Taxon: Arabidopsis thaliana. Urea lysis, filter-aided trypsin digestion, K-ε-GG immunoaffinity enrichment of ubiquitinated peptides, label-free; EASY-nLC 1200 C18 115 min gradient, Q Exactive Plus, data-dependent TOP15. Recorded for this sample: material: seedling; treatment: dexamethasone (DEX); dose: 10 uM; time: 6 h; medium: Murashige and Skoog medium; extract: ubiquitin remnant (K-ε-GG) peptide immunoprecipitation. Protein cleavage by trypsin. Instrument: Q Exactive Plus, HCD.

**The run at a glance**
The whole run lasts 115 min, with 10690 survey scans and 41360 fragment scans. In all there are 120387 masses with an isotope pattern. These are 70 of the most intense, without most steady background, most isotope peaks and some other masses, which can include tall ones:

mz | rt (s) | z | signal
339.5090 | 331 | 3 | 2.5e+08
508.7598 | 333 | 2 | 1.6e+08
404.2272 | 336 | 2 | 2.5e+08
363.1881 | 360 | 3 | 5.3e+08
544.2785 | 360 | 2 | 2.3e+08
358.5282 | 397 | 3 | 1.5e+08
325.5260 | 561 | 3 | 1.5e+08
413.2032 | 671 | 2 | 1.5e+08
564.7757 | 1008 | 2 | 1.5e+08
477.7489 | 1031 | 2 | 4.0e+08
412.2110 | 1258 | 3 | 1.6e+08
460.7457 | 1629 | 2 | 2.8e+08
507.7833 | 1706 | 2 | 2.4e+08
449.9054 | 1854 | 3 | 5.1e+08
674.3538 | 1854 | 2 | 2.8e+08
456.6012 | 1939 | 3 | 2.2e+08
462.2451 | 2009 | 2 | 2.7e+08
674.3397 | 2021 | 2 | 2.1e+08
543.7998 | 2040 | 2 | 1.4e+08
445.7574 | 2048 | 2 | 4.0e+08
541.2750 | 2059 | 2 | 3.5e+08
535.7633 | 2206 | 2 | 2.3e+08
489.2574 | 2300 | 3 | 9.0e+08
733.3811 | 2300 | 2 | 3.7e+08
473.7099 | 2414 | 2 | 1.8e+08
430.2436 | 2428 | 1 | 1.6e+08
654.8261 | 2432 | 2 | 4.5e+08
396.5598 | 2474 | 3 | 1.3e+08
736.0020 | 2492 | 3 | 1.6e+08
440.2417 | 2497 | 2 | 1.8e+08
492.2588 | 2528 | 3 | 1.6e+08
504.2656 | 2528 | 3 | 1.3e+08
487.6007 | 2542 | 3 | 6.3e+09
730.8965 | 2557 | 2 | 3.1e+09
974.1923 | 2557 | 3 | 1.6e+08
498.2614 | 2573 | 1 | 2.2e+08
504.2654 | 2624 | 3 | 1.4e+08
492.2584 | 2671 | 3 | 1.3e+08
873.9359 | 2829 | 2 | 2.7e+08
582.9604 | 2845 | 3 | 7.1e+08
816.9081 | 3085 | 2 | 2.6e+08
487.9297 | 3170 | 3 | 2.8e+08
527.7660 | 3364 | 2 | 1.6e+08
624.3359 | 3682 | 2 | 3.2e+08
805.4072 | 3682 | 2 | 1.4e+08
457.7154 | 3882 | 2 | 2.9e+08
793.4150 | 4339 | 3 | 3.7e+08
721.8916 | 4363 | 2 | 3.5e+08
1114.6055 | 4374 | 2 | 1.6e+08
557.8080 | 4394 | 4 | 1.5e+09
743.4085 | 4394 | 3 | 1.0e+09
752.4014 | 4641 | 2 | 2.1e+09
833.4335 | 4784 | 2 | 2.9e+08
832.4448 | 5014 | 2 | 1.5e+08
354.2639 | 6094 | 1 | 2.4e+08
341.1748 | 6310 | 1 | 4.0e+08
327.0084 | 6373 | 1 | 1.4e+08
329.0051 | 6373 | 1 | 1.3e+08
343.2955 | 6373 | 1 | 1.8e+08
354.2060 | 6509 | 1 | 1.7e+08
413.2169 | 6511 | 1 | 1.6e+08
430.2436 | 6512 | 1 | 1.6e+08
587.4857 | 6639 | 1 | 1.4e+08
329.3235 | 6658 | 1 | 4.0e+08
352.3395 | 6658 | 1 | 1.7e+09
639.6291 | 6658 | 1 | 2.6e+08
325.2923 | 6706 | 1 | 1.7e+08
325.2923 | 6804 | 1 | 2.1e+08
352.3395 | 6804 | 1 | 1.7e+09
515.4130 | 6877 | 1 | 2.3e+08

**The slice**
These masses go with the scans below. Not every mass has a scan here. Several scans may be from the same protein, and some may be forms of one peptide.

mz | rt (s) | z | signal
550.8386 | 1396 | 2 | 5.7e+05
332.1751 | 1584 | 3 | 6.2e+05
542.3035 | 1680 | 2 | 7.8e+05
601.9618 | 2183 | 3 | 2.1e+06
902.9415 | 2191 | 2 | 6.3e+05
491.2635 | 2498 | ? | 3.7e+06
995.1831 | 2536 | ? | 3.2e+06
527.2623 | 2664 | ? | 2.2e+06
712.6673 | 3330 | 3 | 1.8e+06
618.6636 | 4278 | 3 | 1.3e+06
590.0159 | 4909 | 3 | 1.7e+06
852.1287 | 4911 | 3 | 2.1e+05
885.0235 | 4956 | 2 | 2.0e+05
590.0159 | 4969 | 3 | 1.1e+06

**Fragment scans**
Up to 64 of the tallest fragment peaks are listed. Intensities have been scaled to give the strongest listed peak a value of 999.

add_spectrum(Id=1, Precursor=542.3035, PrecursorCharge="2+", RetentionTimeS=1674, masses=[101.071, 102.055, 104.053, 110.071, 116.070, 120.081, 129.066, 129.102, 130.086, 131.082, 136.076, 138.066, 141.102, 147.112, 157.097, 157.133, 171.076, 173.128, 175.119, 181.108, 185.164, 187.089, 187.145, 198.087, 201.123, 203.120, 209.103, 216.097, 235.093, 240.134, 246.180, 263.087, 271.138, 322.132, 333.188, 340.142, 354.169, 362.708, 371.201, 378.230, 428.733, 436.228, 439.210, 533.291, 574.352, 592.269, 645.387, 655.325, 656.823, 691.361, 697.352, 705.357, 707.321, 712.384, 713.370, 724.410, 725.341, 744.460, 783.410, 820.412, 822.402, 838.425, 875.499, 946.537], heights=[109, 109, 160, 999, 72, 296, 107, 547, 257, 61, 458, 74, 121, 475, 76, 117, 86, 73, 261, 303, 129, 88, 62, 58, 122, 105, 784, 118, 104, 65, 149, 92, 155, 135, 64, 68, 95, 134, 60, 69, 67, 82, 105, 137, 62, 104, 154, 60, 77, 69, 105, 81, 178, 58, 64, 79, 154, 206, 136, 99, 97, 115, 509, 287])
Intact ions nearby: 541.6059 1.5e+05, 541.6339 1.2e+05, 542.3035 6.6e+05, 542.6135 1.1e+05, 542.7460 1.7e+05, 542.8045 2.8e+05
Explained peaks:
internal AG-CO: 101.071
immonium M: 104.053
immonium H: 110.071
internal AG: 129.066
y1-H2O: 129.102
y1-NH3: 130.086
y1: 147.112
internal SL-CO: 173.128
a2: 181.108
internal AGS-H2O: 198.087
internal SL: 201.123
b2: 209.103
internal AGS: 216.097
y2: 246.180
b3-H2O: 322.132
b3: 340.142
b8-H2O++: 354.169
b4: 439.210
prec-H2O++: 533.291
y6: 574.352
y7: 645.387
b8-H2O: 707.321
b8: 725.341
y8: 744.460
b9-H2O: 820.412
b9: 838.425
y9: 875.499
y10: 946.537
Best hit: HAMVAAGSLVK
Chance of being right: 0.99

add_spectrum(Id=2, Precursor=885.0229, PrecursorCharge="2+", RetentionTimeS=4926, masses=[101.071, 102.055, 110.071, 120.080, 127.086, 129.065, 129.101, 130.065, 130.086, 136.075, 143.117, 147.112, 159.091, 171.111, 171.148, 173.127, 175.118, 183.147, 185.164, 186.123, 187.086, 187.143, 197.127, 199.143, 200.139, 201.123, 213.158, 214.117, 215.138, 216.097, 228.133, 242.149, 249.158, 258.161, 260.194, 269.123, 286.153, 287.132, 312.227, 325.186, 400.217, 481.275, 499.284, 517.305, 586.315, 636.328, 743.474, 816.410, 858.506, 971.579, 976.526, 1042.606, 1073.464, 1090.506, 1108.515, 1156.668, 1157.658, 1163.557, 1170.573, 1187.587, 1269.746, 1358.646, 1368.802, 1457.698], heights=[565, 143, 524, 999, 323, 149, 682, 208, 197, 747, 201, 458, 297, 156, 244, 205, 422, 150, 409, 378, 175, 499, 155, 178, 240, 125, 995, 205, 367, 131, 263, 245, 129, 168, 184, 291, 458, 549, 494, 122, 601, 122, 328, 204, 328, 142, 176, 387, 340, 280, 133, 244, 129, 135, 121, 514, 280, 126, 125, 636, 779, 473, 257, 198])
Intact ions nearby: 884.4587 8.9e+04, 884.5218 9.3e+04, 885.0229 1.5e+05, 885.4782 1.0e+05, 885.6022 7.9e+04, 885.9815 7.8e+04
Explained peaks:
immonium Q: 101.071
y1-H2O: 129.101
y1-NH3: 130.086
y1: 147.112
b3-H2O: 269.123
b3: 287.132
b4: 400.217
b5-H2O: 481.275
b5: 499.284
y3: 517.305
y5: 743.474
y6: 858.506
y7: 971.579
y8: 1042.606
y9: 1156.668
y10: 1269.746
y11: 1368.802
Best hit: ASQLVLNAIDILK(gg)QK at M+1
Chance of being right: 0.50
Alternative assignments: ASQLVLNAIDLLK(gg)QK at M+1 (0.50)

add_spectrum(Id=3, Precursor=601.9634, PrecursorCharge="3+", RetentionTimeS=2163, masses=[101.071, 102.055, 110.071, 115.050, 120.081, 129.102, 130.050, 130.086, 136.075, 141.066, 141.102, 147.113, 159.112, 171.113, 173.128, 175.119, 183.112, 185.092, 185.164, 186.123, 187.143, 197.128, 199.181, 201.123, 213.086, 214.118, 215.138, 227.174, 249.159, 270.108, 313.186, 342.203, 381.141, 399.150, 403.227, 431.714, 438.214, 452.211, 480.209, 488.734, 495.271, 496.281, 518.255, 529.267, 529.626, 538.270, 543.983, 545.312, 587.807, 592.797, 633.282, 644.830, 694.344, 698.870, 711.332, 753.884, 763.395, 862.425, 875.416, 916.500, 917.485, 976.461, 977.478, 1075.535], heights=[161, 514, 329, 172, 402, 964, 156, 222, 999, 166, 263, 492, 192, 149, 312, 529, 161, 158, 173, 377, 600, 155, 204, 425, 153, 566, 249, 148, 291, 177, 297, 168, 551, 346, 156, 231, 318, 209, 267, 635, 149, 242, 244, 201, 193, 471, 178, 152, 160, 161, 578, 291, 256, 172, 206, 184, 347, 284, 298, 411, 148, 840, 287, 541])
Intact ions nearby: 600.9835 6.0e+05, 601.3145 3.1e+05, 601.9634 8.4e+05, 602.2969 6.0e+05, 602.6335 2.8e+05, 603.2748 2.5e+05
Explained peaks:
a1: 102.055
y1: 175.119
internal VNV: 313.186
b4-H2O: 399.150
y3: 403.227
y6++: 438.214
y7++: 488.734
y4: 518.255
y8-H2O++: 529.267
y8++: 538.270
y9++: 587.807
y5: 633.282
y10++: 644.830
b7-H2O: 711.332
y6: 875.416
y7: 976.461
y8: 1075.535
Best hit: EGETVNVVTK(gg)DDVER
Chance of being right: 0.99

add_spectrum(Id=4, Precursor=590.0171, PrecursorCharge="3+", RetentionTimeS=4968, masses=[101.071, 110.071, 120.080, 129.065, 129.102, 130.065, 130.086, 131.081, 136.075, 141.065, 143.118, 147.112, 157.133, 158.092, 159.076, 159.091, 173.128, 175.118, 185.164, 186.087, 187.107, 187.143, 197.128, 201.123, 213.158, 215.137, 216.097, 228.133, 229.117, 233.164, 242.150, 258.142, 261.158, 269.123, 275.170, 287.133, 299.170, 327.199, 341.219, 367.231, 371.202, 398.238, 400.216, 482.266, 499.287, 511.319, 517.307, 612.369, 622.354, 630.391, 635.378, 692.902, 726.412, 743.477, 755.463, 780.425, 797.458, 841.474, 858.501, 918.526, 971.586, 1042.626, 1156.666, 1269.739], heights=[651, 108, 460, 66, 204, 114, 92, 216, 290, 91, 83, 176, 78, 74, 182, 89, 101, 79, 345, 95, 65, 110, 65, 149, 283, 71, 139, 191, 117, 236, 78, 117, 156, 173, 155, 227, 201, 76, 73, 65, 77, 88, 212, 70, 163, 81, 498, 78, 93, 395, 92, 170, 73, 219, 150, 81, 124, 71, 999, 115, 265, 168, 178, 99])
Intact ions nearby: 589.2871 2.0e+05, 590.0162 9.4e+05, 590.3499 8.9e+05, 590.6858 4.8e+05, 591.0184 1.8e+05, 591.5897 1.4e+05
Explained peaks:
immonium Q: 101.071
y1-H2O: 129.102
y1-NH3: 130.086
a2: 131.081
b2-H2O: 141.065
y1: 147.112
internal NA-CO: 158.092
b2: 159.076
internal LV-CO: 185.164
internal NA: 186.087
internal ID-CO: 201.123
internal LV: 213.158
internal SQ: 216.097
internal LN: 228.133
internal ID: 229.117
internal QL: 242.150
y2-NH3: 258.142
b3-H2O: 269.123
y2: 275.170
b3: 287.133
internal LNA: 299.170
internal VLN: 327.199
internal QLV: 341.219
internal K(gg)Q: 371.202
internal VLNA: 398.238
b4: 400.216
b5: 499.287
y3: 517.307
b6: 612.369
y4: 630.391
y10++: 635.378
b7: 726.412
y5: 743.477
b8-NH3: 780.425
b8: 797.458
y6-NH3: 841.474
y6: 858.501
y7: 971.586
y8: 1042.626
y9: 1156.666
y10: 1269.739
Best hit: ASQLVLNAIDILK(gg)QK
Chance of being right: 0.50
Alternative assignments: ASQLVLNAIDLLK(gg)QK (0.50)

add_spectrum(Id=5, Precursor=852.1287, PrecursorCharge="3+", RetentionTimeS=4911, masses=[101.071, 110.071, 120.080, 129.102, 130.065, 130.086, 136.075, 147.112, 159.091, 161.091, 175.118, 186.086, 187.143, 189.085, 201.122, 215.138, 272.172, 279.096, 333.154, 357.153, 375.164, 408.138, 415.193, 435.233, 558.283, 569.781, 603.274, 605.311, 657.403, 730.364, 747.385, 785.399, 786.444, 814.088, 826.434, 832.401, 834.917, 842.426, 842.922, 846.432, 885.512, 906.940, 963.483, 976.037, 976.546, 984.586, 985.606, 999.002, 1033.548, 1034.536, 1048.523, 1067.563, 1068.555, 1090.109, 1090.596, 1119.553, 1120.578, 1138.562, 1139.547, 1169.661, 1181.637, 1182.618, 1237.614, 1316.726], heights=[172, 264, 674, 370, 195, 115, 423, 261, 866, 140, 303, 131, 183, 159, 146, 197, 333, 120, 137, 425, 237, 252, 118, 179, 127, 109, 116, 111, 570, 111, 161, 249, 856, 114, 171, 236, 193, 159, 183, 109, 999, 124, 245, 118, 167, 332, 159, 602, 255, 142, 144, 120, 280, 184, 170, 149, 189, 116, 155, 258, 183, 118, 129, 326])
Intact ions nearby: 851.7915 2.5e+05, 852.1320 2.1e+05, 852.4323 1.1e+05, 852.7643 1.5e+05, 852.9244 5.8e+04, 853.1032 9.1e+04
Explained peaks: -
Best hit: no reliable match

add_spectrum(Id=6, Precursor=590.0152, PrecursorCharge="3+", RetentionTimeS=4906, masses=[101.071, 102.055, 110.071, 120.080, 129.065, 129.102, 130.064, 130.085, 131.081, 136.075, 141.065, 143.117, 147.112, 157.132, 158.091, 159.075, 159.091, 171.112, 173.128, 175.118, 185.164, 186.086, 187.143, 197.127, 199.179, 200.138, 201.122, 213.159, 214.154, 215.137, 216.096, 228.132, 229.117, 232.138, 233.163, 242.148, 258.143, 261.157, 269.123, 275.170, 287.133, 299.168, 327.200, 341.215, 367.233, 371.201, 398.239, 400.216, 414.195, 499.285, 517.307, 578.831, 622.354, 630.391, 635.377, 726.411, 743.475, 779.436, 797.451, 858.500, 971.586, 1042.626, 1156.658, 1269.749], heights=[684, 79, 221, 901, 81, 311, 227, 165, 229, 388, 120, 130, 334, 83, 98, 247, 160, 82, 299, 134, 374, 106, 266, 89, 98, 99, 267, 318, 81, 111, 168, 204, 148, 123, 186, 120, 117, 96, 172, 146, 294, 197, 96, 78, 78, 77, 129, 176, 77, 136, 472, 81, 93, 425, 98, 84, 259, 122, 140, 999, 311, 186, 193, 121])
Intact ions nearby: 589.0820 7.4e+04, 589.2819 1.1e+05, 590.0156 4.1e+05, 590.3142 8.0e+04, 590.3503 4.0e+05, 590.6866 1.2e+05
Explained peaks:
immonium Q: 101.071
y1-H2O: 129.102
y1-NH3: 130.085
a2: 131.081
b2-H2O: 141.065
y1: 147.112
internal NA-CO: 158.091
b2: 159.075
internal LV-CO: 185.164
internal NA: 186.086
internal LN-CO: 200.138
internal ID-CO: 201.122
internal LV: 213.159
internal QL-CO: 214.154
internal SQ: 216.096
internal LN: 228.132
internal ID: 229.117
internal QL: 242.148
y2-NH3: 258.143
b3-H2O: 269.123
y2: 275.170
b3: 287.133
internal LNA: 299.168
internal VLN: 327.200
internal QLV: 341.215
internal K(gg)Q: 371.201
internal VLNA: 398.239
b4: 400.216
internal NAID: 414.195
b5: 499.285
y3: 517.307
y9++: 578.831
y4: 630.391
y10++: 635.377
b7: 726.411
y5: 743.475
b8-H2O: 779.436
b8: 797.451
y6: 858.500
y7: 971.586
y8: 1042.626
y9: 1156.658
y10: 1269.749
Best hit: ASQLVLNAIDILK(gg)QK
Chance of being right: 0.50
Alternative assignments: ASQLVLNAIDLLK(gg)QK (0.50)

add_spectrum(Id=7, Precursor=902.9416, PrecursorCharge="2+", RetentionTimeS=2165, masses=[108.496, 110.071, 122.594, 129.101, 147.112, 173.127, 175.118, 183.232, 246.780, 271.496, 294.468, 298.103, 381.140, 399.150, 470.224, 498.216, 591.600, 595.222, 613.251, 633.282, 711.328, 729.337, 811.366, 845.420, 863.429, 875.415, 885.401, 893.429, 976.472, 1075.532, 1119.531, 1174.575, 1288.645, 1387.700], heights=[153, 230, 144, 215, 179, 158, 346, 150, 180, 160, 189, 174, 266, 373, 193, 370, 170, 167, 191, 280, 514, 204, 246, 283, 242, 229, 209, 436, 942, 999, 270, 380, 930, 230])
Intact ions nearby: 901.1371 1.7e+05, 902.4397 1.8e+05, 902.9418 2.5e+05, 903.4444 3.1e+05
Explained peaks:
y1: 175.118
b3-H2O: 298.103
b4-H2O: 399.150
b5-H2O: 498.216
b6-NH3: 613.251
y5: 633.282
b7-H2O: 711.328
b7: 729.337
y6: 875.415
prec-H2O++: 893.429
y7: 976.472
y8: 1075.532
y10: 1288.645
y11: 1387.700
Best hit: EGETVNVVTK(gg)DDVER at M+1
Chance of being right: 0.99

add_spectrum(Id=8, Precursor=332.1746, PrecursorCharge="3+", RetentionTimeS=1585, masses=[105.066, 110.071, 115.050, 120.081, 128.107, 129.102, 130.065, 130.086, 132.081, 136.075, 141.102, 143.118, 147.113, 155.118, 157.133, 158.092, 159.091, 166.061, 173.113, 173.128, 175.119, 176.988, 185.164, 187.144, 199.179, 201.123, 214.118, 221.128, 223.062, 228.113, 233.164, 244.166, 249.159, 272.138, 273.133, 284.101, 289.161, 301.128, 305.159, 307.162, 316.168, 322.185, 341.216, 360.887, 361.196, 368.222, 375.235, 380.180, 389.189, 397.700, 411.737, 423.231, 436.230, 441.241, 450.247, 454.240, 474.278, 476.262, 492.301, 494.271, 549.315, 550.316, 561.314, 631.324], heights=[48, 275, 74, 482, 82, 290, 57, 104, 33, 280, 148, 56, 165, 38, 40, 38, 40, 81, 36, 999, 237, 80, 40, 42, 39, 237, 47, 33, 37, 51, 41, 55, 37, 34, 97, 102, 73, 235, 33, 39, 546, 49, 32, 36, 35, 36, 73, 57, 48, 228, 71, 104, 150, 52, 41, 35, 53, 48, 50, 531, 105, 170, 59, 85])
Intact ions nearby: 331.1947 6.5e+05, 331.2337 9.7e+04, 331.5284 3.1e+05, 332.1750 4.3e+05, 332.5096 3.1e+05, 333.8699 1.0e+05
Explained peaks:
immonium H: 110.071
immonium F: 120.081
immonium Y: 136.075
y1-NH3: 158.092
a2: 173.128
y1: 175.119
b2: 201.123
internal YH-CO: 273.133
internal YH: 301.128
y2-NH3: 305.159
y5-H2O++: 307.162
y5++: 316.168
y2: 322.185
y6-NH3++: 389.189
y6++: 397.700
y3: 423.231
y7++: 454.240
y4-H2O: 476.262
y4: 494.271
y5: 631.324
Best hit: SIYHATFR
Chance of being right: 0.99

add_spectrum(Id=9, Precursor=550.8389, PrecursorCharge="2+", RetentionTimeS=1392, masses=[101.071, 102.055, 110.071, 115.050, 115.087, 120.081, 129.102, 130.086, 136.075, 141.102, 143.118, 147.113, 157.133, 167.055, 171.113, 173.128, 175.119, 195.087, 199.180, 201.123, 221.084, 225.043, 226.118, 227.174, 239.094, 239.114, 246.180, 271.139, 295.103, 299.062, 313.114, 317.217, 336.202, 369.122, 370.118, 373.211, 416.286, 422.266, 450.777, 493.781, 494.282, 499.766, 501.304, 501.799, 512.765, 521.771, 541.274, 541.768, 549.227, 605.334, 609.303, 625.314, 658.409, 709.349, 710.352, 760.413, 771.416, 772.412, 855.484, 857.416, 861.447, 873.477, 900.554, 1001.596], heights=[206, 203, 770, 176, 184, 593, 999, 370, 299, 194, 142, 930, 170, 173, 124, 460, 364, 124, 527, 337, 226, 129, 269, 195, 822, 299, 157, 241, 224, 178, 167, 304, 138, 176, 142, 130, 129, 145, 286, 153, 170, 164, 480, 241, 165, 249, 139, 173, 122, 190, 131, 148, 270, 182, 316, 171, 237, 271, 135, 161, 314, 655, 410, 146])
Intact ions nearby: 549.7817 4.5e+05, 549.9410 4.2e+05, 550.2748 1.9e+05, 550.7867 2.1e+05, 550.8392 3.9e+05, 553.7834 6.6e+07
Explained peaks:
immonium E: 102.055
y1-H2O: 129.102
y1-NH3: 130.086
y1: 147.113
a2: 173.128
b2: 201.123
y2: 246.180
y3: 317.217
y4: 416.286
y7++: 450.777
y8++: 501.304
y6: 658.409
b7: 855.484
y7: 900.554
y8: 1001.596
Best hit: VTK(gg)ELVAVK
Chance of being right: 0.99

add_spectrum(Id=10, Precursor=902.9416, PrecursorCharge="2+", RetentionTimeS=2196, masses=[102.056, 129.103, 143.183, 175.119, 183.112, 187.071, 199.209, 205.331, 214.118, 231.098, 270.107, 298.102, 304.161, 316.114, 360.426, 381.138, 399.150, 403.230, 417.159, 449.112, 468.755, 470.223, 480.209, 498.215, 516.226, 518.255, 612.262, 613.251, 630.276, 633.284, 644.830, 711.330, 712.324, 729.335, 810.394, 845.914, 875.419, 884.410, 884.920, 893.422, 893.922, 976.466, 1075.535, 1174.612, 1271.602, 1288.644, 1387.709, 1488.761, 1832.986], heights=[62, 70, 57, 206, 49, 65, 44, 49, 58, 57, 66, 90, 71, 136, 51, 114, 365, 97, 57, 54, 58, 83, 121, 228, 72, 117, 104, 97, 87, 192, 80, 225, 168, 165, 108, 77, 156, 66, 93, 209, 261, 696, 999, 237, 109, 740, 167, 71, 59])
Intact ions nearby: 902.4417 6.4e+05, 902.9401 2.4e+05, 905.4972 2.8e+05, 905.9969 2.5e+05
Explained peaks:
a1: 102.056
y1: 175.119
b2: 187.071
internal VN: 214.118
internal ET: 231.098
b3-H2O: 298.102
y2: 304.161
b3: 316.114
b4-H2O: 399.150
y3: 403.230
b4: 417.159
b5-H2O: 498.215
b5: 516.226
y4: 518.255
b6-H2O: 612.262
b6-NH3: 613.251
b6: 630.276
y5: 633.284
y10++: 644.830
b7-H2O: 711.330
b7-NH3: 712.324
b7: 729.335
b8-H2O: 810.394
y6: 875.419
prec-H2O++: 893.422
prec-NH3++: 893.922
y7: 976.466
y8: 1075.535
y9: 1174.612
y10-NH3: 1271.602
y10: 1288.644
y11: 1387.709
y12: 1488.761
Best hit: EGETVNVVTK(gg)DDVER at M+1
Chance of being right: 0.99

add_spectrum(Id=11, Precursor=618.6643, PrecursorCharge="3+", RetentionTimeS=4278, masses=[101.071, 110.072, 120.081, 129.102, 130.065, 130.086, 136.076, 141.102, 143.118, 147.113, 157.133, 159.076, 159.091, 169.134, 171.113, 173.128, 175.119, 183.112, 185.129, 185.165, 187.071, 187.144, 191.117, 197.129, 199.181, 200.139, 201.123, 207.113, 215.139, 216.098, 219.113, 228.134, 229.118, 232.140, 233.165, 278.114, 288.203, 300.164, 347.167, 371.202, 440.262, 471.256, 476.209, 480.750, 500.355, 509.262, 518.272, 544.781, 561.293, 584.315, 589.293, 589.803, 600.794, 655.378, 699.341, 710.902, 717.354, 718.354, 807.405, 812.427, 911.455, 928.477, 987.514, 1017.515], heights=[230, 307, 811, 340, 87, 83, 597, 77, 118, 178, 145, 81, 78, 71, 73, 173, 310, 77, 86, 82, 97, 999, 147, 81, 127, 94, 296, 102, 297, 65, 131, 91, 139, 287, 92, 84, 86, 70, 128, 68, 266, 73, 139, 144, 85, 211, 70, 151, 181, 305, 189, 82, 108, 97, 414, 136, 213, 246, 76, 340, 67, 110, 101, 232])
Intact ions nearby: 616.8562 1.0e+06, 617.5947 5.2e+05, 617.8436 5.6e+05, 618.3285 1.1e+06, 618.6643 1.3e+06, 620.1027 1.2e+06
Explained peaks:
y1: 175.119
a2: 201.123
b2: 229.118
y4: 440.262
b3: 471.256
y6: 584.315
y7: 699.341
y8: 812.427
b7-NH3: 911.455
b7: 928.477
Best hit: DLK(gg)LENTLLDGSPAPR at M+1
Chance of being right: 0.99

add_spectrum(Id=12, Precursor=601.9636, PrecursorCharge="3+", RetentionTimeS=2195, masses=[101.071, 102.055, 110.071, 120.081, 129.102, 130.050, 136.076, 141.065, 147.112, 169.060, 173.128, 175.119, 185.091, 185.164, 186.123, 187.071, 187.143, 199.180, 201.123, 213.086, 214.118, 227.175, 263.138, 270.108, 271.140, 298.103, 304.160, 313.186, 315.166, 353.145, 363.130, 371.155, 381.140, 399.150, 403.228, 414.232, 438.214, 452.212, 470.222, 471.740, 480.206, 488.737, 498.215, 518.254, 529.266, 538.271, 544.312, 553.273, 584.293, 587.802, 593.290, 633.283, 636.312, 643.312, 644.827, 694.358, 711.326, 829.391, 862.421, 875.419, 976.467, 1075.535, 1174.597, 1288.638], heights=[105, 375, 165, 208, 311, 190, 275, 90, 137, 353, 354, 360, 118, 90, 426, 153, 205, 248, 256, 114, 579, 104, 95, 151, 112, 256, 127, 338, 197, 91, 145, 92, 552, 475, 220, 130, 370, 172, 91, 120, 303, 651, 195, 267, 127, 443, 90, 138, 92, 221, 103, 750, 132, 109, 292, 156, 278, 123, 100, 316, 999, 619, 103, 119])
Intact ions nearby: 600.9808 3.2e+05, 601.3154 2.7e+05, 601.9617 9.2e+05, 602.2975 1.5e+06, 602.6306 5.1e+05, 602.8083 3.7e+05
Same precursor as scan 3. Shared peaks include that scan's y6, y6++, y7, y7++, y8, y8++, y9++ and y10++.
Explained peaks:
a1: 102.055
b2-H2O: 169.060
internal TV-CO: 173.128
y1: 175.119
internal VN-CO: 186.123
b2: 187.071
internal TV: 201.123
internal VN: 214.118
b3-H2O: 298.103
y2: 304.160
internal VNV: 313.186
internal TVN: 315.166
b4-H2O: 399.150
y3: 403.228
internal TVNV: 414.232
y6++: 438.214
y7++: 488.737
b5-H2O: 498.215
y4: 518.254
y8-H2O++: 529.266
y8++: 538.271
y9++: 587.802
y5: 633.283
y10-NH3++: 636.312
y10++: 644.827
y11++: 694.358
b7-H2O: 711.326
y6: 875.419
y7: 976.467
y8: 1075.535
y9: 1174.597
y10: 1288.638
Best hit: EGETVNVVTK(gg)DDVER
Chance of being right: 0.99

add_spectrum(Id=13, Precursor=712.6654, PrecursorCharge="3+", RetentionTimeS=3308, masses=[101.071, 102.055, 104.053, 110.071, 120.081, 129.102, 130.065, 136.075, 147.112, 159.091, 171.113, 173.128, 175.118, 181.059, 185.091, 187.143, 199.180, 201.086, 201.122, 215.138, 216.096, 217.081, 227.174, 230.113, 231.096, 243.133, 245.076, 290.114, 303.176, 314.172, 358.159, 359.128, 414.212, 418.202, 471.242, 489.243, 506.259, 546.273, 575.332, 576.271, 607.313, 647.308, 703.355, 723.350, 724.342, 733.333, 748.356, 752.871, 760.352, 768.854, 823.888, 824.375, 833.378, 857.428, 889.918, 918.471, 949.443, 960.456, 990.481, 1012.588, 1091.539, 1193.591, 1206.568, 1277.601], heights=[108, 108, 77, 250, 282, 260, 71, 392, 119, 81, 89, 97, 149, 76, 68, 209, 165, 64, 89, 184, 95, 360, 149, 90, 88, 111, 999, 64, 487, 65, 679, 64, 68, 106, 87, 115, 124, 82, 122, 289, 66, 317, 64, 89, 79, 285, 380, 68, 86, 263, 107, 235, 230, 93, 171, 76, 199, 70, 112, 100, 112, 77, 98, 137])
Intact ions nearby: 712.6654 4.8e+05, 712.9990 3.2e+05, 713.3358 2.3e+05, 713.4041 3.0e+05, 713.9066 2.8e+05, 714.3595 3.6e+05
Explained peaks:
immonium Q: 101.071
immonium E: 102.055
immonium M: 104.053
y1: 175.118
internal LL-CO: 199.180
internal EA: 201.086
internal EL-CO: 215.138
a2: 217.081
internal LL: 227.174
internal ASA: 230.113
internal EL: 243.133
b2: 245.076
y2: 303.176
internal LEA: 314.172
b3: 358.159
y3: 418.202
b4: 471.242
y4: 489.243
y9++: 546.273
y5: 576.271
y6: 647.308
y13++: 733.333
y7: 748.356
y14++: 768.854
b15++: 824.375
y15++: 833.378
y16++: 889.918
y9: 1091.539
y10: 1206.568
y11: 1277.601
Best hit: DELLEAGMADTK(gg)TASADQR
Chance of being right: 0.99

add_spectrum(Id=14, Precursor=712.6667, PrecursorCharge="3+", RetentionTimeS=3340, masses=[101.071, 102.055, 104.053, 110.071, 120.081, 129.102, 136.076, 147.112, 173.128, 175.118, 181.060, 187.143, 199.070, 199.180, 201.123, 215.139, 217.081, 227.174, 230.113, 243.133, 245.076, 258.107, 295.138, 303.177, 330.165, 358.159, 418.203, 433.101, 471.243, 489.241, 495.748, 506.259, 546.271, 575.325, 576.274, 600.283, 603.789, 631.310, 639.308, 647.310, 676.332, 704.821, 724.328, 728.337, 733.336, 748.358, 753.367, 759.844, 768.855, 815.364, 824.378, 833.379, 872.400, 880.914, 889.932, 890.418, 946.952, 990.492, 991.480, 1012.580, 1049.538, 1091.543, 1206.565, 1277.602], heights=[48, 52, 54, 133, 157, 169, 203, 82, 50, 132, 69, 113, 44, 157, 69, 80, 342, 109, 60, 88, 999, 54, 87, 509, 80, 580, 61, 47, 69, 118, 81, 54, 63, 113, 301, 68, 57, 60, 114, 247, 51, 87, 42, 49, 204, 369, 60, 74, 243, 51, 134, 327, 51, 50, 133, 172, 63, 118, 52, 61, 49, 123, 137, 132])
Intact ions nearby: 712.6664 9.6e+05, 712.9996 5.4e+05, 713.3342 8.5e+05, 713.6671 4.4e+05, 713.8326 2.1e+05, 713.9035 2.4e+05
Same precursor as scan 13. Recurring here: that scan's y7, y9, y9++, y10, y11, y13++, y14++ and y15++.
Explained peaks:
immonium Q: 101.071
immonium E: 102.055
immonium M: 104.053
y1: 175.118
internal LL-CO: 199.180
internal EL-CO: 215.139
a2: 217.081
internal LL: 227.174
internal ASA: 230.113
internal EL: 243.133
b2: 245.076
internal EAG: 258.107
y2: 303.177
a3: 330.165
b3: 358.159
y3: 418.203
b4: 471.243
y4: 489.241
y8++: 495.748
y9++: 546.271
y5: 576.274
b5: 600.283
y10++: 603.789
y17+++: 631.310
y11++: 639.308
y6: 647.310
y12++: 704.821
y13-H2O++: 724.328
b7: 728.337
y13++: 733.336
y7: 748.358
y14-H2O++: 759.844
y14++: 768.855
b15-H2O++: 815.364
b15++: 824.378
y15++: 833.379
y16-H2O++: 880.914
y8: 990.492
y9: 1091.543
y10: 1206.565
y11: 1277.602
Best hit: DELLEAGMADTK(gg)TASADQR
Chance of being right: 0.99

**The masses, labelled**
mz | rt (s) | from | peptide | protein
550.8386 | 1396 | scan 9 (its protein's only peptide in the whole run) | VTK(gg)ELVAVK | SRK2D (rests on one peptide)
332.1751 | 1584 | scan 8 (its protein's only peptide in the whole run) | SIYHATFR | PBE1 (or a close relative) (rests on one peptide)
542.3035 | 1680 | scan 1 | HAMVAAGSLVK | GAMMACA2
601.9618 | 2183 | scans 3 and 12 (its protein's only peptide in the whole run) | EGETVNVVTK(gg)DDVER | At1g16350 (rests on one peptide)
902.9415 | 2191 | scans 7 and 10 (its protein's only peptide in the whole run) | EGETVNVVTK(gg)DDVER at M+1 | At1g16350 (rests on one peptide)
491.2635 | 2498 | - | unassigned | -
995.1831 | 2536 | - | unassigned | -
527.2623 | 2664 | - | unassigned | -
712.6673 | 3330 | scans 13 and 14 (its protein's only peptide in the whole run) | DELLEAGMADTK(gg)TASADQR | VTI11 (rests on one peptide)
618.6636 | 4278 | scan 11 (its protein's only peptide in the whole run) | DLK(gg)LENTLLDGSPAPR at M+1 | SRK2D (or a close relative) (rests on one peptide)
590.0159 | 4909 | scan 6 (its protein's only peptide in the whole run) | ASQLVLNAIDILK(gg)QK (I or L uncertain) | NRPD3B (or a close relative) (rests on one peptide)
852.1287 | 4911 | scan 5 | unassigned | -
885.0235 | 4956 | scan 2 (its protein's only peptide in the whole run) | ASQLVLNAIDILK(gg)QK at M+1 (I or L uncertain) | NRPD3B (or a close relative) (rests on one peptide)
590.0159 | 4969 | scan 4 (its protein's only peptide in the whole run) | ASQLVLNAIDILK(gg)QK (I or L uncertain) | NRPD3B (or a close relative) (rests on one peptide)

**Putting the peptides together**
- Scans 9 and 11: 2 peptides of Serine/threonine-protein kinase SRK2D (SRK2D, Q39192). These scans cover residues 44-52 and 142-157 of its 362 residues. 1 of the peptides could also come from a close relative.